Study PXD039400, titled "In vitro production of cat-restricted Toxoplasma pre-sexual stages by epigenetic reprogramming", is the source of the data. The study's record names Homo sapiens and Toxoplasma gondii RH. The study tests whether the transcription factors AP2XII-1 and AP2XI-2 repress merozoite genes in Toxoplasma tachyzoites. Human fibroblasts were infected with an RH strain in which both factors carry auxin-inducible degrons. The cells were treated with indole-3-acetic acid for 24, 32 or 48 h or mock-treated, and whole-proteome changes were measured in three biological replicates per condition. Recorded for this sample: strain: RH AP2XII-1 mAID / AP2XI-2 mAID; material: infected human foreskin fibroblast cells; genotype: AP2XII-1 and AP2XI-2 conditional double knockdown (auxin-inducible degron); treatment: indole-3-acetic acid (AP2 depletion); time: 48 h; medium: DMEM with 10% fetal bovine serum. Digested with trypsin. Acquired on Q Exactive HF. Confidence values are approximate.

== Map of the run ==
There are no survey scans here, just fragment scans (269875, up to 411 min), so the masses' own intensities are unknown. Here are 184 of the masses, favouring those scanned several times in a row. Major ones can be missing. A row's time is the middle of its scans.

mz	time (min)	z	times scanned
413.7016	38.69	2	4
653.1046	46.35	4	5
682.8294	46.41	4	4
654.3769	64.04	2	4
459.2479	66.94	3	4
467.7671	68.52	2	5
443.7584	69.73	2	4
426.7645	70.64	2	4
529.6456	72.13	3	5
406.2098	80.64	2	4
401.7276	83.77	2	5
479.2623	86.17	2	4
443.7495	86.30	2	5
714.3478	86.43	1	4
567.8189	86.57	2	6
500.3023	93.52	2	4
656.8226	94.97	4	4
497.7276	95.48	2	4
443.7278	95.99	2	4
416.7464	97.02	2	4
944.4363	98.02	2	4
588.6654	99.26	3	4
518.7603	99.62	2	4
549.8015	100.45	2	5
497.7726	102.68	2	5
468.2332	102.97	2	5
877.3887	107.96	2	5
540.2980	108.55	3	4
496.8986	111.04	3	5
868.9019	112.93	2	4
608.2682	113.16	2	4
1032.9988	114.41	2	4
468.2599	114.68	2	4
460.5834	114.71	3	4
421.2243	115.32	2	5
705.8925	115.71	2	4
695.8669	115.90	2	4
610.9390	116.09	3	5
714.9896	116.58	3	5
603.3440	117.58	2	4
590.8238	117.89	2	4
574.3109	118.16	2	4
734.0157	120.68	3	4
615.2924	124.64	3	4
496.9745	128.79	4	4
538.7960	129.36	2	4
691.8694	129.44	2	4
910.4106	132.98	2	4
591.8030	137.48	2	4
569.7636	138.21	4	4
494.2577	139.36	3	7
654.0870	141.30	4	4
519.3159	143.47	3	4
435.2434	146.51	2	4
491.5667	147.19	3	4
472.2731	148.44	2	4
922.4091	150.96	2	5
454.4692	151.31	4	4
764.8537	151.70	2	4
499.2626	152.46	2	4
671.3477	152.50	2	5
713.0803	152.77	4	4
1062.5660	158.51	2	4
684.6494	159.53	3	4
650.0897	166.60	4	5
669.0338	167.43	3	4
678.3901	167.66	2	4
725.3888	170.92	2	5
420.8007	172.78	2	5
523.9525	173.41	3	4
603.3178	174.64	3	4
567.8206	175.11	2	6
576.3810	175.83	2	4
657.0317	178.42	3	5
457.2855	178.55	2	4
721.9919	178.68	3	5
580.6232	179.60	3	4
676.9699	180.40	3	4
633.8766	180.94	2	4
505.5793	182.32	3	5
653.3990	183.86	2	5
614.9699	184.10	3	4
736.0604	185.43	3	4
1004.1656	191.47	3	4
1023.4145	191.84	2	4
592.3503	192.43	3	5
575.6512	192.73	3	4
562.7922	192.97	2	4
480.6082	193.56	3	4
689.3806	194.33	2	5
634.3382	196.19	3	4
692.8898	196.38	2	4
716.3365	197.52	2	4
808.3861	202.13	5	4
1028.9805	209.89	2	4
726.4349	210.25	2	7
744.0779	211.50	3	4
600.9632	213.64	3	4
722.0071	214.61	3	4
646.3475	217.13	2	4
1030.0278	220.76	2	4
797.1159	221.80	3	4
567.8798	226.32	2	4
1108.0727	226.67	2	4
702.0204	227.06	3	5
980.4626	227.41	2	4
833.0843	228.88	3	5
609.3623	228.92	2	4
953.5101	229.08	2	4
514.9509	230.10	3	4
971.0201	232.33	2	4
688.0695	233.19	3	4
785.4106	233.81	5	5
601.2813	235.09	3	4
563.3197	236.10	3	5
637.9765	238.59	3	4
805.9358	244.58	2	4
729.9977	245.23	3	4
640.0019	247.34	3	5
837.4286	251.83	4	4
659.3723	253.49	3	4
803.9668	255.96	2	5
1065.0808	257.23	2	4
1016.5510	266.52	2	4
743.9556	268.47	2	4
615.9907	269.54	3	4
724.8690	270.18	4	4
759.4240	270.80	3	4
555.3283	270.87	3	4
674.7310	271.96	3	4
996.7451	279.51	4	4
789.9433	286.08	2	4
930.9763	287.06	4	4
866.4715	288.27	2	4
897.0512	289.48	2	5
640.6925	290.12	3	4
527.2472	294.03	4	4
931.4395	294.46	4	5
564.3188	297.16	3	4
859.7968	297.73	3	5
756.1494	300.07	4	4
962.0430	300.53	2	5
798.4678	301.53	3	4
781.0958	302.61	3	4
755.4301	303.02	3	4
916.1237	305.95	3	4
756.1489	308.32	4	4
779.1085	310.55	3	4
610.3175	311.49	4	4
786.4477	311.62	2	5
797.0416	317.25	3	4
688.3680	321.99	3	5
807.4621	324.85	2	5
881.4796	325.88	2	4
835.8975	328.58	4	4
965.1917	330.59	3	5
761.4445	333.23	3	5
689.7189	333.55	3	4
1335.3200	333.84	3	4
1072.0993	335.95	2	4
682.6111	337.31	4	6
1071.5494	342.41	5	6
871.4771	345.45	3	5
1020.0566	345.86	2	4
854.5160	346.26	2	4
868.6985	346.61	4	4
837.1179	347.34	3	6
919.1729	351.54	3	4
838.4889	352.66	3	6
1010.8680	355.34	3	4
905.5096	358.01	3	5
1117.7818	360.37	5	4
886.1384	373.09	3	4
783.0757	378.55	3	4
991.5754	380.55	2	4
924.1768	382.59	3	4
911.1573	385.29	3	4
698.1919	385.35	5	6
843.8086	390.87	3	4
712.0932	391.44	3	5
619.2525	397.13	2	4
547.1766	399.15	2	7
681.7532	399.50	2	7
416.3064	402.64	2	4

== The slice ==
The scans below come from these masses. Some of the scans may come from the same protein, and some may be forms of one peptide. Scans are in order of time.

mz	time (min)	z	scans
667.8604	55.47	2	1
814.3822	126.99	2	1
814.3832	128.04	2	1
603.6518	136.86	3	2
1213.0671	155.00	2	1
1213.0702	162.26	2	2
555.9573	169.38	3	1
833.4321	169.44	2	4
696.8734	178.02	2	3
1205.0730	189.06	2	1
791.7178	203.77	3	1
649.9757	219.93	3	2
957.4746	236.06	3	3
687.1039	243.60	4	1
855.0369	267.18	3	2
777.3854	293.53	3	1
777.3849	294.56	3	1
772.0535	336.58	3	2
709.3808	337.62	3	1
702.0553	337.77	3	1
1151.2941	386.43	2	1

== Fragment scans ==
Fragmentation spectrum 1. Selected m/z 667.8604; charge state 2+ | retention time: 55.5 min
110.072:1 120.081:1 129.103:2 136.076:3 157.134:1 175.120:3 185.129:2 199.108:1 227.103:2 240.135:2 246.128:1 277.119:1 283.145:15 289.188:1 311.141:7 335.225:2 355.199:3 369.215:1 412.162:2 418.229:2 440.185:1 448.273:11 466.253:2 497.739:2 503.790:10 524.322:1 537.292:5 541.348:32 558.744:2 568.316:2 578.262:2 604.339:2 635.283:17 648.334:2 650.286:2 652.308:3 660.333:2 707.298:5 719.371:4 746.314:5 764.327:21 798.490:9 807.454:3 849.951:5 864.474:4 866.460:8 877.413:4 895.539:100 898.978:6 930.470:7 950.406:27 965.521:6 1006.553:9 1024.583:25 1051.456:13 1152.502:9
Interpretation: YFEPEKPVVAR [0.99]
Source protein: leucine--tRNA ligase (TGVEG_292080, V4ZJI5, Toxoplasma gondii)
Assigned peaks: 120.081 immonium F | 136.076 immonium Y | 175.120 y1+ | 199.108 internal EP-CO | 227.103 internal EP | 277.119 internal FE | 283.145 a2+ | 311.141 b2+ | 335.225 y6++ | 355.199 internal PEK | 440.185 b3+ | 448.273 y8++ | 503.790 y9-H2O++ | 524.322 y5-NH3+ | 541.348 y5+ | 798.490 y7+ | 895.539 y8+ | 1024.583 y9+

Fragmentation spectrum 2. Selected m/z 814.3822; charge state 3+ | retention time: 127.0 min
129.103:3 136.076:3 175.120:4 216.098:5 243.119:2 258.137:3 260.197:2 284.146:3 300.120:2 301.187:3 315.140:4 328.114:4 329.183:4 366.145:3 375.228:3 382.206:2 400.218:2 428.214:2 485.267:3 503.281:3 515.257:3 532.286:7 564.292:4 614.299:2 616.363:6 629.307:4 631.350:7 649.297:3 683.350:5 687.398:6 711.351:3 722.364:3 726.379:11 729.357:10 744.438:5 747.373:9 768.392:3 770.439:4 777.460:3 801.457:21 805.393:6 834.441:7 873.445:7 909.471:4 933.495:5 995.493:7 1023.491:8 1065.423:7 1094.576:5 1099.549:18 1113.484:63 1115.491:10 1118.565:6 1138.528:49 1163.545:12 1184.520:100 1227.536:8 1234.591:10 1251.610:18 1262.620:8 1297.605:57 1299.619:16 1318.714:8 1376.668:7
Interpretation: GTGVVM(+15.99)SVPSDAPDDYM(+15.99)ALQDIK [0.90]
Source protein: leucine--tRNA ligase (TGVEG_292080, V4ZJI5, Toxoplasma gondii)
Assigned peaks: 129.103 y1-H2O+ | 136.076 immonium Y | 216.098 b3+ | 260.197 y2+ | 375.228 y3+ | 485.267 y4-H2O+ | 503.281 y4+ | 616.363 y5+ | 687.398 y6+ | 729.357 b8-H2O+ | 747.373 b8+ | 770.439 y7-CH4SO+ | 834.441 y7+ | 1227.536 y10+

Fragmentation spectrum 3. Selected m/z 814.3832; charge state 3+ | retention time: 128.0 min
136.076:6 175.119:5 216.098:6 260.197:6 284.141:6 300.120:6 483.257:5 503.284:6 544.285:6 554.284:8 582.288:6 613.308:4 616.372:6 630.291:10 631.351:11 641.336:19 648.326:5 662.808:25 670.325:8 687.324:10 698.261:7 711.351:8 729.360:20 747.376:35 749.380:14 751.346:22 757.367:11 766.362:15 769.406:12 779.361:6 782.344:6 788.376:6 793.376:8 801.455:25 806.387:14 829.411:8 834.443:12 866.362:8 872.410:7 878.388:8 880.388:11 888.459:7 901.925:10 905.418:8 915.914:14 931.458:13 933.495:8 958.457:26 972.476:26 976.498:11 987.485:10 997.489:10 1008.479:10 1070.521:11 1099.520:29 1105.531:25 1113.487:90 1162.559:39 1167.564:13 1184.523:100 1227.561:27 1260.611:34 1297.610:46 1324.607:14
Same precursor as scan 2. Shared peaks include scan 2's b3+, b8+, y2+, y4+, y5+, y7+ and y10+.
Interpretation: GTGVVM(+15.99)SVPSDAPDDYM(+15.99)ALQDIK [0.90]
Source protein: leucine--tRNA ligase (TGVEG_292080, V4ZJI5, Toxoplasma gondii)
Assigned peaks: 136.076 immonium Y | 216.098 b3+ | 260.197 y2+ | 300.120 internal PSD | 503.284 y4+ | 616.372 y5+ | 630.291 b7-H2O+ | 662.808 y11++ | 729.360 b8-H2O+ | 747.376 b8+ | 834.443 y7+ | 931.458 b10+ | 997.489 y8+ | 1099.520 b12-H2O+ | 1227.561 y10+ | 1260.611 y11-CH4SO+ | 1324.607 y11+

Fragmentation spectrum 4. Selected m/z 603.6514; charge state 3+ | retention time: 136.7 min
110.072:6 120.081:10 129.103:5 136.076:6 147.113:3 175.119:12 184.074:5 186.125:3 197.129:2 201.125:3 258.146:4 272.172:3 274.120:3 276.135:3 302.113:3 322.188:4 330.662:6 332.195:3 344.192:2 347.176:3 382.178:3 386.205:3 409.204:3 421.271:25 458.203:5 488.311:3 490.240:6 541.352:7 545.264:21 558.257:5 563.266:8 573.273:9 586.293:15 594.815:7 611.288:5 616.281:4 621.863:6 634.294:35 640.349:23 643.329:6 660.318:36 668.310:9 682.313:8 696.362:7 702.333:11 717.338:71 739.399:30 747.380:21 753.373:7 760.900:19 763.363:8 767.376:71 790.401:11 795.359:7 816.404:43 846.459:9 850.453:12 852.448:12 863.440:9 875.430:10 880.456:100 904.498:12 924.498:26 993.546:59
Interpretation: KGFYDGVLLVGPC(+57.02)AGQK [0.99]
Source protein: leucine--tRNA ligase (TGVEG_292080, V4ZJI5, Toxoplasma gondii)
Assigned peaks: 120.081 immonium F | 129.103 y1-H2O+ | 136.076 immonium Y | 147.113 y1+ | 186.125 b2+ | 258.146 y2-NH3+ | 330.662 y6++ | 332.195 y3+ | 386.205 y4-NH3+ | 563.266 y5+ | 611.288 b5+ | 660.318 y6+ | 668.310 b6+ | 717.338 y7+ | 767.376 b7+ | 816.404 y8+ | 863.440 b8-NH3+ | 880.456 b8+ | 993.546 b9+

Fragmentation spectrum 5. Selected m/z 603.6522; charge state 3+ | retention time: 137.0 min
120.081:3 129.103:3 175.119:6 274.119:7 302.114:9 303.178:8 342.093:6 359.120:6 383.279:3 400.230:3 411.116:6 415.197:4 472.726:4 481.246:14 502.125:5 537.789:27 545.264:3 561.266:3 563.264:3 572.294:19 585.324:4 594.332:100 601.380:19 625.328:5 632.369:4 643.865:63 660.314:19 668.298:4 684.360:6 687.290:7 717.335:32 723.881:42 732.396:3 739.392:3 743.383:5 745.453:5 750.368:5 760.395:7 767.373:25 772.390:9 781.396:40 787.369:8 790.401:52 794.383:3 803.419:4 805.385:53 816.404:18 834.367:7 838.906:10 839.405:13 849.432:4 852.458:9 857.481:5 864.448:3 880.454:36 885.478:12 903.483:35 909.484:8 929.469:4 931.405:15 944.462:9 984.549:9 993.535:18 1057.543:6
The same precursor as scan 4 and at about the same time. Shared peaks include that scan's b6+, b7+, b8+, b9+, y5+, y6+, y7+ and y8+.
Interpretation: KGFYDGVLLVGPC(+57.02)AGQK [0.99]
Source protein: leucine--tRNA ligase (TGVEG_292080, V4ZJI5, Toxoplasma gondii)
Assigned peaks: 120.081 immonium F | 129.103 y1-H2O+ | 563.264 y5+ | 660.314 y6+ | 668.298 b6+ | 717.335 y7+ | 739.392 b14++ | 767.373 b7+ | 803.419 y15-H2O++ | 816.404 y8+ | 852.458 a8+ | 880.454 b8+ | 993.535 b9+

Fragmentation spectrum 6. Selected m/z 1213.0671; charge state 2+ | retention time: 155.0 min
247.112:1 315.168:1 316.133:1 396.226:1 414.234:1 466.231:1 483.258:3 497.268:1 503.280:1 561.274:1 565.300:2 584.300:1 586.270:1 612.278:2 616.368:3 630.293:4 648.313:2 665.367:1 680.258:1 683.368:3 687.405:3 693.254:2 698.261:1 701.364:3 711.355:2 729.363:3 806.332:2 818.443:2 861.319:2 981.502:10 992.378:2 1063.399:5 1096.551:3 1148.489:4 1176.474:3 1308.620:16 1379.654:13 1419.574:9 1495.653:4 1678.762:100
Against scan 2, this peptide measures about 16.01 Da lighter. The peaks in common include scan 2's y4+, y5+ and y6+. Shifted by that mass: that scan's y7+ to 818.443.
Interpretation: GTGVVM(+15.99)SVPSDAPDDYMALQDIK [0.99]
Source protein: leucine--tRNA ligase (TGVEG_292080, V4ZJI5, Toxoplasma gondii)
Assigned peaks: 247.112 internal VM(+15.99) | 315.168 b4+ | 396.226 b5-H2O+ | 414.234 b5+ | 503.280 y4+ | 561.274 b6+ | 616.368 y5+ | 630.293 b7-H2O+ | 648.313 b7+ | 687.405 y6+ | 693.254 internal PDDYMA | 729.363 b8-H2O+ | 818.443 y7+ | 981.502 y8+ | 1096.551 y9+ | 1308.620 y11+ | 1379.654 y12+ | 1678.762 y15+

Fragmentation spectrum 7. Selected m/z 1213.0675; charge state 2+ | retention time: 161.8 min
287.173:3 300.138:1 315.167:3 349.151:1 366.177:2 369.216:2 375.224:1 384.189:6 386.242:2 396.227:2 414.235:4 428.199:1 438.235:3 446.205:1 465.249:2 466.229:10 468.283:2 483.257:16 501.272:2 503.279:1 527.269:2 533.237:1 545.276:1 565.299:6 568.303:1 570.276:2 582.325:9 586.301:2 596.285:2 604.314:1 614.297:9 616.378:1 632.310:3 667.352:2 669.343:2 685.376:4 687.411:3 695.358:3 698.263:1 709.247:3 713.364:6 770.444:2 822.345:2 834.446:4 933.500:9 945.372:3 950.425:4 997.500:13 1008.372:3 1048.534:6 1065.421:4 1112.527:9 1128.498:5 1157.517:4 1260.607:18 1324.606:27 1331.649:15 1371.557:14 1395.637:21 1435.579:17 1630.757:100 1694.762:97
The same precursor as scan 6, but 7 min later. A modification may sit on another residue here, which would move the fragments between the two sites. Recurring here: that scan's b4+, b5+, y4+, y5+ and y6+.
Interpretation: GTGVVMSVPSDAPDDYM(+15.99)ALQDIK [0.99]
Source protein: leucine--tRNA ligase (TGVEG_292080, V4ZJI5, Toxoplasma gondii)
Assigned peaks: 287.173 a4+ | 315.167 b4+ | 375.224 y3+ | 386.242 a5+ | 396.227 b5-H2O+ | 414.235 b5+ | 503.279 y4+ | 527.269 b6-H2O+ | 545.276 b6+ | 604.314 a7+ | 614.297 b7-H2O+ | 616.378 y5+ | 632.310 b7+ | 687.411 y6+ | 709.247 internal PDDYM(+15.99)A | 713.364 b8-H2O+ | 770.444 y7-CH4SO+ | 834.446 y7+ | 933.500 y8-CH4SO+ | 997.500 y8+ | 1048.534 y9-CH4SO+ | 1112.527 y9+ | 1260.607 y11-CH4SO+ | 1324.606 y11+ | 1331.649 y12-CH4SO+ | 1395.637 y12+ | 1630.757 y15-CH4SO+ | 1694.762 y15+

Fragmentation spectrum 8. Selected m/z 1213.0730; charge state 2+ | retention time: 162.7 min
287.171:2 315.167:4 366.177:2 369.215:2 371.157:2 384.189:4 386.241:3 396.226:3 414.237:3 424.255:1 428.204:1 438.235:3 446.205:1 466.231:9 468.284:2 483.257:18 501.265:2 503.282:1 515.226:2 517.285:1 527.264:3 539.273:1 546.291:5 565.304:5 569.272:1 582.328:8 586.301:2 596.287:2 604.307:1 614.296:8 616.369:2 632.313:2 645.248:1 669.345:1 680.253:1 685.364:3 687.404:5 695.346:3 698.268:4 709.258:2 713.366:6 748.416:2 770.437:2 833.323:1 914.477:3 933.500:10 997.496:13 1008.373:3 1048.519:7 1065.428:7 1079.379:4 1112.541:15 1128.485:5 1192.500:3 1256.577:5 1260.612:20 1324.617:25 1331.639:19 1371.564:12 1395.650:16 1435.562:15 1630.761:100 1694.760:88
The same precursor as scan 7. Shared peaks include that scan's y4+, y5+, y6+, y8+, y9+, y11+, y12+ and y15+.
Interpretation: GTGVVMSVPSDAPDDYM(+15.99)ALQDIK [0.99]
Source protein: leucine--tRNA ligase (TGVEG_292080, V4ZJI5, Toxoplasma gondii)
Assigned peaks: 287.171 a4+ | 315.167 b4+ | 371.157 internal PSDA | 386.241 a5+ | 396.226 b5-H2O+ | 414.237 b5+ | 503.282 y4+ | 527.264 b6-H2O+ | 614.296 b7-H2O+ | 616.369 y5+ | 632.313 b7+ | 687.404 y6+ | 713.366 b8-H2O+ | 933.500 y8-CH4SO+ | 997.496 y8+ | 1112.541 y9+ | 1260.612 y11-CH4SO+ | 1324.617 y11+ | 1395.650 y12+ | 1630.761 y15-CH4SO+ | 1694.760 y15+

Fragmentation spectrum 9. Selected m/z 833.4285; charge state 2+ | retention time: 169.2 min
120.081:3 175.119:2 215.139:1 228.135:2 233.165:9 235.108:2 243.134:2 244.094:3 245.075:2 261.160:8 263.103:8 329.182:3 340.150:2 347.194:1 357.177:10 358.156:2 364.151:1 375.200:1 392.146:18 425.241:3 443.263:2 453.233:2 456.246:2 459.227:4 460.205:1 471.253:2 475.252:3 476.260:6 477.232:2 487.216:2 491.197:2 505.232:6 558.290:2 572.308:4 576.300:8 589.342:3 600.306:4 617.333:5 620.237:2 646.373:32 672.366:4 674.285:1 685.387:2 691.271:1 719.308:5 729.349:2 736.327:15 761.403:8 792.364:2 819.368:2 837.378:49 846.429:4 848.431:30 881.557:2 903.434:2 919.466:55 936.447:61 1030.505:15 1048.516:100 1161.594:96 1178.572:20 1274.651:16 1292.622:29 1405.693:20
Interpretation: LFLNEIVTC(+57.02)TQEAK [0.99]
Source protein: leucine--tRNA ligase (TGVEG_292080, V4ZJI5, Toxoplasma gondii)
Assigned peaks: 120.081 immonium F | 233.165 a2+ | 261.160 b2+ | 329.182 y3-H2O+ | 347.194 y3+ | 357.177 internal LNE | 375.200 internal FLN | 456.246 internal NEIV | 475.252 y4+ | 558.290 y5-H2O+ | 576.300 y5+ | 600.306 b5-NH3+ | 617.333 b5+ | 719.308 y6-NH3+ | 736.327 y6+ | 819.368 y7-H2O+ | 837.378 y7+ | 936.447 y8+ | 1178.572 y10+ | 1292.622 y11+ | 1405.693 y12+
Probably co-isolated: FDEILEASDGIMVAR (2+, m/z 833.42): 175.119 y1+ | 263.103 b2+ | 392.146 b3+ | 505.232 b4+ | 646.373 y6+ | 761.403 y7+ | 848.431 y8+ | 919.466 y9+ | 1048.516 y10+ | 1161.594 y11+

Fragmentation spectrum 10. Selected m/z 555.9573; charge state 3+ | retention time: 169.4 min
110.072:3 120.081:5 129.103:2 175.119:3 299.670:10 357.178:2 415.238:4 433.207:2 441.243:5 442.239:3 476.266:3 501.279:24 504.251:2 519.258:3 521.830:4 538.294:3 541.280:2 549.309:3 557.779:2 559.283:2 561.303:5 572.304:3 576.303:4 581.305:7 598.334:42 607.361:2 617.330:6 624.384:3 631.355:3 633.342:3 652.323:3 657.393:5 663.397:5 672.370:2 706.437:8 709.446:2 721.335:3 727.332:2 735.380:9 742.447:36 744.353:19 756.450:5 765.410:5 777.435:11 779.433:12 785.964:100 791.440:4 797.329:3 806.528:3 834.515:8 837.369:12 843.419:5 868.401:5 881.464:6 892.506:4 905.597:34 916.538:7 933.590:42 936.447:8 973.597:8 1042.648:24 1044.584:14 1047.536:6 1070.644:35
Same neutral mass as scan 9, at another charge and at about the same time. Shared peaks include scan 9's b5+, y5+, y7+ and y8+.
Interpretation: LFLNEIVTC(+57.02)TQEAK [0.90]
Source protein: leucine--tRNA ligase (TGVEG_292080, V4ZJI5, Toxoplasma gondii)
Assigned peaks: 120.081 immonium F | 129.103 y1-H2O+ | 559.283 y5-NH3+ | 576.303 y5+ | 617.330 b5+ | 837.369 y7+ | 936.447 y8+

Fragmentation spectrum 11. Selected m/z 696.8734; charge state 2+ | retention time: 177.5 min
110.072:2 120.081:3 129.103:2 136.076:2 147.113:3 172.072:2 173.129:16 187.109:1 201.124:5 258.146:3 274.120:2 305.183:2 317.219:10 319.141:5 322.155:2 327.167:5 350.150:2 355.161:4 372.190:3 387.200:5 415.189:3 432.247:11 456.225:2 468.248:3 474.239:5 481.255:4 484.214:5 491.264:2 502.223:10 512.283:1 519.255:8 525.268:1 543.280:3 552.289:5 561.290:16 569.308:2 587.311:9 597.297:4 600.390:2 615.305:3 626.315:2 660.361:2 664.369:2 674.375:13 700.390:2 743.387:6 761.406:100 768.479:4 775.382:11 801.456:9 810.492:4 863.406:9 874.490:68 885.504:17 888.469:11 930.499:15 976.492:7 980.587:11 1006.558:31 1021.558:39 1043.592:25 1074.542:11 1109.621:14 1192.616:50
Interpretation: SLGNFISIEDGIK [0.99]
Source protein: leucine--tRNA ligase (TGVEG_292080, V4ZJI5, Toxoplasma gondii)
Assigned peaks: 120.081 immonium F | 129.103 y1-H2O+ | 147.113 y1+ | 172.072 internal GN | 173.129 a2+ | 201.124 b2+ | 258.146 b3+ | 317.219 y3+ | 319.141 internal GNF | 355.161 b4-NH3+ | 372.190 b4+ | 432.247 y4+ | 491.264 a5+ | 519.255 b5+ | 543.280 y5-H2O+ | 561.290 y5+ | 674.375 y6+ | 761.406 y7+ | 874.490 y8+ | 1021.558 y9+ | 1192.616 y11+

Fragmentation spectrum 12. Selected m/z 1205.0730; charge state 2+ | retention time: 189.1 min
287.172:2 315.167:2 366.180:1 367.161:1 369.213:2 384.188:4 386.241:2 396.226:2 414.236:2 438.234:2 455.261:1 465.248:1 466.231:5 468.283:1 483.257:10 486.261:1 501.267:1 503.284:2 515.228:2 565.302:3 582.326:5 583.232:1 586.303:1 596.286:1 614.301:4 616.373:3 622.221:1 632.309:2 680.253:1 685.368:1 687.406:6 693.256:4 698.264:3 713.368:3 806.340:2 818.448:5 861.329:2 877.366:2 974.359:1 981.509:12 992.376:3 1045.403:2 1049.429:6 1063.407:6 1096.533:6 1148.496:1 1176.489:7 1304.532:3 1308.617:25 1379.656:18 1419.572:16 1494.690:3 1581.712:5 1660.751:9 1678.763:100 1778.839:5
Against scan 6, this peptide measures about 15.99 Da lighter. Recurring here: scan 6's y5+, y6+, y7+, y8+, y9+, y11+, y12+ and y15+. Moved by the same mass: that scan's b7+ to 632.309.
Interpretation: GTGVVMSVPSDAPDDYMALQDIK [0.95]
Source protein: leucine--tRNA ligase (TGVEG_292080, V4ZJI5, Toxoplasma gondii)
Assigned peaks: 287.172 a4+ | 315.167 b4+ | 386.241 a5+ | 396.226 b5-H2O+ | 414.236 b5+ | 486.261 y4-NH3+ | 503.284 y4+ | 614.301 b7-H2O+ | 616.373 y5+ | 622.221 internal PDDYM | 632.309 b7+ | 687.406 y6+ | 693.256 internal PDDYMA | 713.368 b8-H2O+ | 818.448 y7+ | 981.509 y8+ | 1096.533 y9+ | 1308.617 y11+ | 1379.656 y12+ | 1494.690 y13+ | 1581.712 y14+ | 1660.751 y15-H2O+ | 1678.763 y15+

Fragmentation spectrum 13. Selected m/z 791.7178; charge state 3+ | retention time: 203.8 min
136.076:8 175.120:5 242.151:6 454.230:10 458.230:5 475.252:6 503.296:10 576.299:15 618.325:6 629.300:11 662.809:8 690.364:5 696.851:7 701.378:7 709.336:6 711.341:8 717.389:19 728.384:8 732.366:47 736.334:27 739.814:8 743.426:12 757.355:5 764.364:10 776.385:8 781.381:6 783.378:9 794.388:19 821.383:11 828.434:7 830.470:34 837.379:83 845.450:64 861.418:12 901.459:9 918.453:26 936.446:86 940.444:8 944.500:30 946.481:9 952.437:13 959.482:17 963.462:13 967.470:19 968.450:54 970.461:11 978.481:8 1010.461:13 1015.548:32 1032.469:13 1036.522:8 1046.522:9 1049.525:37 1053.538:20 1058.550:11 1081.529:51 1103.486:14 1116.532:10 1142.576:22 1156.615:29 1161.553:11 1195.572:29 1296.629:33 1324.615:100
Against scan 10, the neutral mass is about 707.28 Da heavier. The peaks in common include scan 10's y5+, y7+ and y8+. Shifted by that mass: scan 10's b5+ to 1324.615 (b11+ here).
Interpretation: YSDADRLFLNEIVTC(+57.02)TQEAK [0.99]
Source protein: leucine--tRNA ligase (TGVEG_292080, V4ZJI5, Toxoplasma gondii)
Assigned peaks: 136.076 immonium Y | 458.230 y4-NH3+ | 475.252 y4+ | 576.299 y5+ | 662.809 b11++ | 736.334 y6+ | 821.383 b7+ | 837.379 y7+ | 936.446 y8+ | 968.450 b8+ | 1049.525 y9+ | 1053.538 a9+ | 1081.529 b9+ | 1161.553 y10-NH3+ | 1195.572 b10+ | 1296.629 a11+ | 1324.615 b11+

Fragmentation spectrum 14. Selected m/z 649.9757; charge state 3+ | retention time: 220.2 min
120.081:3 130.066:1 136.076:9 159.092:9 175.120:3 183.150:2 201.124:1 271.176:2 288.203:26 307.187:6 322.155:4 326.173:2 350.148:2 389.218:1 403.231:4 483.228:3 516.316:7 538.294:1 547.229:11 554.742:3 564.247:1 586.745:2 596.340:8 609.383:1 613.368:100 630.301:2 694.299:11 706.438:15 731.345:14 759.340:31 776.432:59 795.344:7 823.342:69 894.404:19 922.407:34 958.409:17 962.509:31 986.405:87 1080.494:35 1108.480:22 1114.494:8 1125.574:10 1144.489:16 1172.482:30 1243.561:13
Interpretation: M(+15.99)RNEFEYWYPLDLR [0.99]
Source protein: leucine--tRNA ligase (TGVEG_292080, V4ZJI5, Toxoplasma gondii)
Assigned peaks: 120.081 immonium F | 136.076 immonium Y | 159.092 immonium W | 175.120 y1+ | 271.176 y2-NH3+ | 288.203 y2+ | 307.187 y5++ | 322.155 internal YW-CO | 326.173 internal PLD | 350.148 internal YW | 403.231 y3+ | 516.316 y4+ | 547.229 b4+ | 586.745 b8++ | 596.340 y5-NH3+ | 613.368 y5+ | 630.301 b5-CH4SO+ | 694.299 b5+ | 759.340 b6-CH4SO+ | 776.432 y6+ | 795.344 a6+ | 823.342 b6+ | 922.407 b7-CH4SO+ | 958.409 a7+ | 962.509 y7+ | 986.405 b7+ | 1108.480 b8-CH4SO+ | 1125.574 y8+ | 1144.489 a8+ | 1172.482 b8+

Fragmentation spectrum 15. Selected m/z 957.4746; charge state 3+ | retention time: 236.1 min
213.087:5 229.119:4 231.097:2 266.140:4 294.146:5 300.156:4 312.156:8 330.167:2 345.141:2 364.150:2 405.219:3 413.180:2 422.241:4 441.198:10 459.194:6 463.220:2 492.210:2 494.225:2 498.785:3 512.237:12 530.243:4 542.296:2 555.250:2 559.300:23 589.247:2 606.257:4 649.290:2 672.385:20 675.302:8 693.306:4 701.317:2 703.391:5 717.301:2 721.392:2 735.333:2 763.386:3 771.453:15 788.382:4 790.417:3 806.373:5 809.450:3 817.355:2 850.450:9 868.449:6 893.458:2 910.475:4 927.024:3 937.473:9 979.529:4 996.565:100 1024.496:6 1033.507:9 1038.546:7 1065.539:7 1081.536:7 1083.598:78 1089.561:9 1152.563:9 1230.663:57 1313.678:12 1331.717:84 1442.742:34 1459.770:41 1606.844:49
Interpretation: ETVEAYINSEQFQTFSPQVLHQFK [0.99]
Source protein: leucine--tRNA ligase (TGVEG_292080, V4ZJI5, Toxoplasma gondii)
Assigned peaks: 213.087 b2-H2O+ | 229.119 internal VE | 231.097 b2+ | 300.156 internal VEA | 312.156 b3-H2O+ | 330.167 b3+ | 345.141 internal SEQ | 364.150 internal EAY | 405.219 y3-NH3+ | 422.241 y3+ | 441.198 b4-H2O+ | 463.220 internal VEAY | 492.210 internal SEQF | 498.785 y8++ | 512.237 b5-H2O+ | 530.243 b5+ | 542.296 y9++ | 559.300 y4+ | 672.385 y5+ | 675.302 b6-H2O+ | 693.306 b6+ | 703.391 internal PQVLHQ | 721.392 y12-H2O++ | 771.453 y6+ | 788.382 b7-H2O+ | 979.529 y8-NH3+ | 996.565 y8+ | 1024.496 y17-NH3++ | 1083.598 y9+ | 1089.561 y18++ | 1230.663 y10+ | 1331.717 y11+ | 1442.742 y12-NH3+ | 1459.770 y12+ | 1606.844 y13+

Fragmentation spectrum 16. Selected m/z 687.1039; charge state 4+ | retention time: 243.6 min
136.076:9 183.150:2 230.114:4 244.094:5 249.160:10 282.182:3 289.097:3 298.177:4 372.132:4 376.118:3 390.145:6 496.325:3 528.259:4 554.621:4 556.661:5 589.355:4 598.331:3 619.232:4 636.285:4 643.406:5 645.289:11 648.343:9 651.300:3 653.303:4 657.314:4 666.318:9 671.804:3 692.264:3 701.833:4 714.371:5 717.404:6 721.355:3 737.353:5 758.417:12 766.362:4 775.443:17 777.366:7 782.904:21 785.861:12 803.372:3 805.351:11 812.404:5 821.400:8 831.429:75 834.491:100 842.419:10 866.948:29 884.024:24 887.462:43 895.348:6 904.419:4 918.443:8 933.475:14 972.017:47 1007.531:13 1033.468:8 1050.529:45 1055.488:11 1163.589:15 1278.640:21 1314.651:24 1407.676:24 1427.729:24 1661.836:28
Interpretation: TQC(+57.02)QTLAPIAPHIC(+57.02)EHIWSEILK [0.99]
Source protein: leucine--tRNA ligase (TGVEG_292080, V4ZJI5, Toxoplasma gondii)
Assigned peaks: 230.114 b2+ | 282.182 internal LAP | 289.097 internal QC(+57.02) | 372.132 b3-H2O+ | 390.145 b3+ | 554.621 y13+++ | 589.355 y5+ | 648.343 y16+++ | 714.371 y11++ | 758.417 y6-NH3+ | 775.443 y6+ | 782.904 y12++ | 803.372 b7+ | 831.429 y13++ | 866.948 y14++ | 972.017 y16++ | 1007.531 y17++ | 1163.589 b11-H2O+ | 1314.651 y10+ | 1427.729 y11+ | 1661.836 y13+

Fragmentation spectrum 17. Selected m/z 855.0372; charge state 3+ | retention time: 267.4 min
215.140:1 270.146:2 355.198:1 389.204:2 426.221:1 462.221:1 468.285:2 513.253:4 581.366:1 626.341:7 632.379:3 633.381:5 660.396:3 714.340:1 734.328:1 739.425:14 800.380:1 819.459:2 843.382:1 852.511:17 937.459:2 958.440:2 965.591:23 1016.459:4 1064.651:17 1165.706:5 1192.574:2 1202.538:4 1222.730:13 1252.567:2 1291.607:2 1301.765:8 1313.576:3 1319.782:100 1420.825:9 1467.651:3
Interpretation: SGDEC(+57.02)VVAFMHQWYLDYGEEK [0.90]
Source protein: leucine--tRNA ligase (TGVEG_292080, V4ZJI5, Toxoplasma gondii)
Assigned peaks: 462.221 y4+ | 734.328 y11++ | 958.440 y15++ | 1016.459 y8+ | 1202.538 y9+ | 1313.576 y10-NH3+ | 1467.651 y11+

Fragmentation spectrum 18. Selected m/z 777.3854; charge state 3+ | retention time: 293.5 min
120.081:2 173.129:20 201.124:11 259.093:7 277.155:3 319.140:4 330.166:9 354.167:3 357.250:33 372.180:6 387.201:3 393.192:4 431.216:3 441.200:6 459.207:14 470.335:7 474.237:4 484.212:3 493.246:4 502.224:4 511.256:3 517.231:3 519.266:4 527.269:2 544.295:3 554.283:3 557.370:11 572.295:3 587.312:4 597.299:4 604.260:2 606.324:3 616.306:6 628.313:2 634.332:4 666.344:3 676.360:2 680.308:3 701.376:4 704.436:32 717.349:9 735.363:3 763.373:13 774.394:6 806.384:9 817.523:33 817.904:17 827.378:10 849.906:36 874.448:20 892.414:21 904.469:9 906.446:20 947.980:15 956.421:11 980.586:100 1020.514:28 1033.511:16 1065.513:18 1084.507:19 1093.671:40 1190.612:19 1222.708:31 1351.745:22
Against scan 11, the neutral mass is about 937.40 Da heavier. Shared peaks include that scan's b2+ and b5+. Moved by the same mass: that scan's y1+ to 1084.507 (y9+ here).
Interpretation: SLGNFISIEDGIKEFTADAM(+15.99)R [0.90]
Source protein: leucine--tRNA ligase (TGVEG_292080, V4ZJI5, Toxoplasma gondii)
Assigned peaks: 120.081 immonium F | 173.129 a2+ | 201.124 b2+ | 319.140 internal GNF | 393.192 y3+ | 502.224 b5-NH3+ | 519.266 b5+ | 616.306 y6-CH4SO+ | 680.308 y6+ | 763.373 y7-CH4SO+ | 774.394 y14-CH4SO++ | 806.384 y14++ | 817.904 y15-CH4SO++ | 827.378 y7+ | 849.906 y15++ | 874.448 y16-CH4SO++ | 892.414 y8-CH4SO+ | 906.446 y16++ | 956.421 y8+ | 1020.514 y9-CH4SO+ | 1033.511 y19-CH4SO++ | 1065.513 y19++ | 1084.507 y9+ | 1190.612 y11-CH4SO+
Probably co-isolated: SLEEIYLFSLPIK (2+, m/z 776.44): 330.166 b3+ | 357.250 y3+ | 459.207 b4+ | 470.335 y4+ | 557.370 y5+ | 572.295 b5+ | 704.436 y6+ | 817.523 y7+ | 980.586 y8+ | 1093.671 y9+ | 1222.708 y10+ | 1351.745 y11+

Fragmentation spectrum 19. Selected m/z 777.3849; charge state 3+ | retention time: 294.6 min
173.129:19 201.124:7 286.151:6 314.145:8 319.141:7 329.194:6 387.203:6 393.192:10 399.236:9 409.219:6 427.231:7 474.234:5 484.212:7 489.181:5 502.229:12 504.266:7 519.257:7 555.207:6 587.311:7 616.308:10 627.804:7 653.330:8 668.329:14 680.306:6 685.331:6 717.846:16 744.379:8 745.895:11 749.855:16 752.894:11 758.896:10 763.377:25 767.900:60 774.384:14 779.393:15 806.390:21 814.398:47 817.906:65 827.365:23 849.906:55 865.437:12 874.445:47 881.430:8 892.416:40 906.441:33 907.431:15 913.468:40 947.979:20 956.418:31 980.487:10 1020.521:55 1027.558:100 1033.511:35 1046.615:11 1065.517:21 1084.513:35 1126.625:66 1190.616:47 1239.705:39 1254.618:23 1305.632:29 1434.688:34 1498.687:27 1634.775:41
The same precursor as scan 18. Shared peaks include that scan's y3+, y6+, y8+, y9+, y14++, y15++, y16++ and y19++.
Interpretation: SLGNFISIEDGIKEFTADAM(+15.99)R [0.99]
Source protein: leucine--tRNA ligase (TGVEG_292080, V4ZJI5, Toxoplasma gondii)
Assigned peaks: 173.129 a2+ | 201.124 b2+ | 319.141 internal GNF | 329.194 y3-CH4SO+ | 393.192 y3+ | 502.229 b5-NH3+ | 519.257 b5+ | 616.308 y6-CH4SO+ | 653.330 y12-CH4SO++ | 680.306 y6+ | 685.331 y12++ | 763.377 y7-CH4SO+ | 806.390 y14++ | 817.906 y15-CH4SO++ | 849.906 y15++ | 874.445 y16-CH4SO++ | 892.416 y8-CH4SO+ | 906.441 y16++ | 956.418 y8+ | 1033.511 y19-CH4SO++ | 1065.517 y19++ | 1084.513 y9+ | 1190.616 y11-CH4SO+ | 1254.618 y11+ | 1434.688 y13-CH4SO+ | 1498.687 y13+
Probably co-isolated: GAGGALVLVFYDELK (2+, m/z 776.43): 314.145 b5+ | 427.231 b6+ | 504.266 y4+ | 814.398 y6+ | 913.468 y7+

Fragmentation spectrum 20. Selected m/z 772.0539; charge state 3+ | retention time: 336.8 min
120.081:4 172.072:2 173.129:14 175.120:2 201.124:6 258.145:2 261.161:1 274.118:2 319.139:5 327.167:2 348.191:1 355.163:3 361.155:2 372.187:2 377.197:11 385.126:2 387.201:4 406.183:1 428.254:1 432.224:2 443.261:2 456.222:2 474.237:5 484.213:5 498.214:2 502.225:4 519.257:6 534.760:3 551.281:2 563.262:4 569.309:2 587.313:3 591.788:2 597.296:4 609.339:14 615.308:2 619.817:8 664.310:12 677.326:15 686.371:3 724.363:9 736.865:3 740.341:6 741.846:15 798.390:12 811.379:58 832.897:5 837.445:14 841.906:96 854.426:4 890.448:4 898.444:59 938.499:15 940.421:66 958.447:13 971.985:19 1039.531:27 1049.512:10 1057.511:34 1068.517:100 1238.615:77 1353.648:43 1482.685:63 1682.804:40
Relative to scan 19, the neutral mass is about 15.99 Da lighter. Recurring here: that scan's b2+ and b5+. Moved by the same mass: scan 19's y3+ to 377.197, y6+ to 664.310, y8+ to 940.421, y9+ to 1068.517, y11+ to 1238.615.
Interpretation: SLGNFISIEDGIKEFTADAMR [0.99]
Source protein: leucine--tRNA ligase (TGVEG_292080, V4ZJI5, Toxoplasma gondii)
Assigned peaks: 120.081 immonium F | 172.072 internal GN | 173.129 a2+ | 175.120 y1+ | 201.124 b2+ | 258.145 b3+ | 261.161 internal FI | 319.139 internal GNF | 348.191 internal FIS | 355.163 b4-NH3+ | 372.187 b4+ | 377.197 y3+ | 428.254 internal GIKE | 432.224 internal LGNF | 502.225 b5-NH3+ | 519.257 b5+ | 534.760 y9++ | 563.262 y5+ | 615.308 b6-NH3+ | 619.817 y11++ | 664.310 y6+ | 677.326 y12++ | 741.846 y13++ | 798.390 y14++ | 811.379 y7+ | 832.897 y15-H2O++ | 841.906 y15++ | 898.444 y16++ | 940.421 y8+ | 971.985 y17++ | 1057.511 y19++ | 1068.517 y9+ | 1238.615 y11+ | 1353.648 y12+ | 1482.685 y13+ | 1682.804 y15+

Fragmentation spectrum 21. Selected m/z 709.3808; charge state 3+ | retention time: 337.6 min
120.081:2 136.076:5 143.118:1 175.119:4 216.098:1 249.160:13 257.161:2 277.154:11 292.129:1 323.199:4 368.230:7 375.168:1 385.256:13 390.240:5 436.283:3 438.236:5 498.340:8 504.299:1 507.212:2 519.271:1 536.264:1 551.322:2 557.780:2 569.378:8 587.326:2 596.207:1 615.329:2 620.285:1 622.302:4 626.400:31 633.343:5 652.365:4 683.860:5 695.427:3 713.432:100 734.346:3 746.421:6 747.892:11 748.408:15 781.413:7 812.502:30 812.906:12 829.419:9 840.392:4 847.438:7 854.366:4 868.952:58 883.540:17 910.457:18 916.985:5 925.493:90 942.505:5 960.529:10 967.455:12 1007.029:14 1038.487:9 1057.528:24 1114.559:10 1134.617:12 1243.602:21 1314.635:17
Interpretation: LYLLEQFANEAVSGALPLR plus a sodium ion in place of a proton (+21.982 Da), site not determined [0.90]
Source protein: leucine--tRNA ligase (TGVEG_292080, V4ZJI5, Toxoplasma gondii)
Assigned peaks: 120.081 immonium F | 136.076 immonium Y | 175.119 y1+ | 216.098 internal SGA | 249.160 a2+ | 277.154 b2+ | 368.230 y3-NH3+ | 385.256 y3+ | 390.240 b3+ | 498.340 y4+ | 569.378 y5+ | 626.400 y6+ | 683.860 y13++ | 695.427 y7-H2O+ | 713.432 y7+ | 747.892 y14++ | 812.502 y8+ | 868.952 y16++ | 883.540 y9+ | 916.985 y17-NH3++ | 925.493 y17++ | 960.529 b8-H2O+ | 1007.029 y18++ | 1243.602 b10+ | 1314.635 b11+

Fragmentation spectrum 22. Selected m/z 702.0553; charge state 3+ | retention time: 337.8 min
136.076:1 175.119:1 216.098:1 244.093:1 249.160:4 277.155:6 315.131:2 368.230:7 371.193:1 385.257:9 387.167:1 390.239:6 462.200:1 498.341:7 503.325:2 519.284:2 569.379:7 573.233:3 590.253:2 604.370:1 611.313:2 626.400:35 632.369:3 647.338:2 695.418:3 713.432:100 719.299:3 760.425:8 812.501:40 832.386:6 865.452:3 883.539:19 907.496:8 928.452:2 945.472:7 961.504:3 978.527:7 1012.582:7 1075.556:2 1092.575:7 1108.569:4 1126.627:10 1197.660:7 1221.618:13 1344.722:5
Relative to scan 21, this peptide measures about 21.98 Da lighter. Recurring here: scan 21's y1+, y3+, y4+, y5+, y6+, y7+, y8+ and y9+. Moved by the same mass: scan 21's b10+ to 1221.618.
Interpretation: LYLLEQFANEAVSGALPLR [0.99]
Source protein: leucine--tRNA ligase (TGVEG_292080, V4ZJI5, Toxoplasma gondii)
Assigned peaks: 136.076 immonium Y | 175.119 y1+ | 216.098 internal SGA | 244.093 internal NE | 249.160 a2+ | 277.155 b2+ | 315.131 internal ANE | 368.230 y3-NH3+ | 371.193 internal LEQ | 385.257 y3+ | 390.239 b3+ | 462.200 internal FANE | 498.341 y4+ | 503.325 b4+ | 519.284 internal YLLE | 569.379 y5+ | 604.370 a5+ | 626.400 y6+ | 632.369 b5+ | 695.418 y7-H2O+ | 713.432 y7+ | 760.425 b6+ | 812.501 y8+ | 883.539 y9+ | 907.496 b7+ | 961.504 b8-NH3+ | 978.527 b8+ | 1012.582 y10+ | 1075.556 b9-NH3+ | 1092.575 b9+ | 1126.627 y11+ | 1197.660 y12+ | 1221.618 b10+ | 1344.722 y13+

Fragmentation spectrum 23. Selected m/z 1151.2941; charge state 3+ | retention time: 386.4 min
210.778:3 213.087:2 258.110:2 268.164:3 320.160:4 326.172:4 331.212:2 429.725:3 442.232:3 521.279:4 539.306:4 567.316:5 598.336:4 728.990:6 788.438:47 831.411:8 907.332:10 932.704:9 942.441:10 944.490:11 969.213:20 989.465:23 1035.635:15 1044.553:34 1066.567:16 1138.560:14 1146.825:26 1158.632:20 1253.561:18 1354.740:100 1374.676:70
Interpretation: YGVLPEWVGPFEPVAIIDIPDLGALPAVTLC(+57.02)K isolated at M+2 [0.60]; alternatively something else [0.40]
Source protein: leucine--tRNA ligase (TGVEG_292080, V4ZJI5, Toxoplasma gondii), if the peptide is right
Assigned peaks: 213.087 internal PD | 268.164 internal PVA | 320.160 b3+ | 326.172 internal EPV | 521.279 y4+ | 567.316 internal PDLGAL | 788.438 y7+ | 944.490 b8+ | 1354.740 y13+ | 1374.676 b12+

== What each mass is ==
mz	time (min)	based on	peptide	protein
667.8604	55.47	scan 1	YFEPEKPVVAR	leucine--tRNA ligase (V4ZJI5)
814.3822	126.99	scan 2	GTGVVM(+15.99)SVPSDAPDDYM(+15.99)ALQDIK	leucine--tRNA ligase (V4ZJI5)
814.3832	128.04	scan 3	GTGVVM(+15.99)SVPSDAPDDYM(+15.99)ALQDIK	leucine--tRNA ligase (V4ZJI5)
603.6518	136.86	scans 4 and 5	KGFYDGVLLVGPC(+57.02)AGQK	leucine--tRNA ligase (V4ZJI5)
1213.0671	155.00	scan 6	GTGVVM(+15.99)SVPSDAPDDYMALQDIK	leucine--tRNA ligase (V4ZJI5)
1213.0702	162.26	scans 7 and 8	GTGVVMSVPSDAPDDYM(+15.99)ALQDIK	leucine--tRNA ligase (V4ZJI5)
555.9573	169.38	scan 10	LFLNEIVTC(+57.02)TQEAK	leucine--tRNA ligase (V4ZJI5)
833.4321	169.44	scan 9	LFLNEIVTC(+57.02)TQEAK	leucine--tRNA ligase (V4ZJI5)
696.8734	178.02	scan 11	SLGNFISIEDGIK	leucine--tRNA ligase (V4ZJI5)
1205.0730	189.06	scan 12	GTGVVMSVPSDAPDDYMALQDIK	leucine--tRNA ligase (V4ZJI5)
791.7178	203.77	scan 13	YSDADRLFLNEIVTC(+57.02)TQEAK	leucine--tRNA ligase (V4ZJI5)
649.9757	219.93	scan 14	M(+15.99)RNEFEYWYPLDLR	leucine--tRNA ligase (V4ZJI5)
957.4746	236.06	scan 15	ETVEAYINSEQFQTFSPQVLHQFK	leucine--tRNA ligase (V4ZJI5)
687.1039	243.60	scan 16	TQC(+57.02)QTLAPIAPHIC(+57.02)EHIWSEILK	leucine--tRNA ligase (V4ZJI5)
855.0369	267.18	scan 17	SGDEC(+57.02)VVAFMHQWYLDYGEEK	leucine--tRNA ligase (V4ZJI5)
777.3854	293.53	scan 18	SLGNFISIEDGIKEFTADAM(+15.99)R	leucine--tRNA ligase (V4ZJI5)
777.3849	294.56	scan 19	SLGNFISIEDGIKEFTADAM(+15.99)R	leucine--tRNA ligase (V4ZJI5)
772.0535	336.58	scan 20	SLGNFISIEDGIKEFTADAMR	leucine--tRNA ligase (V4ZJI5)
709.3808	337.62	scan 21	LYLLEQFANEAVSGALPLR + a sodium ion in place of a proton (+21.982 Da) (site open)	leucine--tRNA ligase (V4ZJI5)
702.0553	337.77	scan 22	LYLLEQFANEAVSGALPLR	leucine--tRNA ligase (V4ZJI5)
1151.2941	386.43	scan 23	YGVLPEWVGPFEPVAIIDIPDLGALPAVTLC(+57.02)K isolated at M+2 (uncertain)	leucine--tRNA ligase (V4ZJI5), if the peptide is right

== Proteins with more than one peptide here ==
- Scans 1, 2, 3, 4, 5, 6, 7, 8, 9, 10, 11, 12, 13, 14, 15, 16, 17, 18, 19, 20, 21 and 22: 12 peptides of leucine--tRNA ligase (TGVEG_292080, V4ZJI5, Toxoplasma gondii). These scans cover residues 553-575, 639-655, 676-707, 710-733, 834-847, 896-916, 943-961, 965-984 and 1030-1052 of its 1261 residues. Scan 23 may belong here too.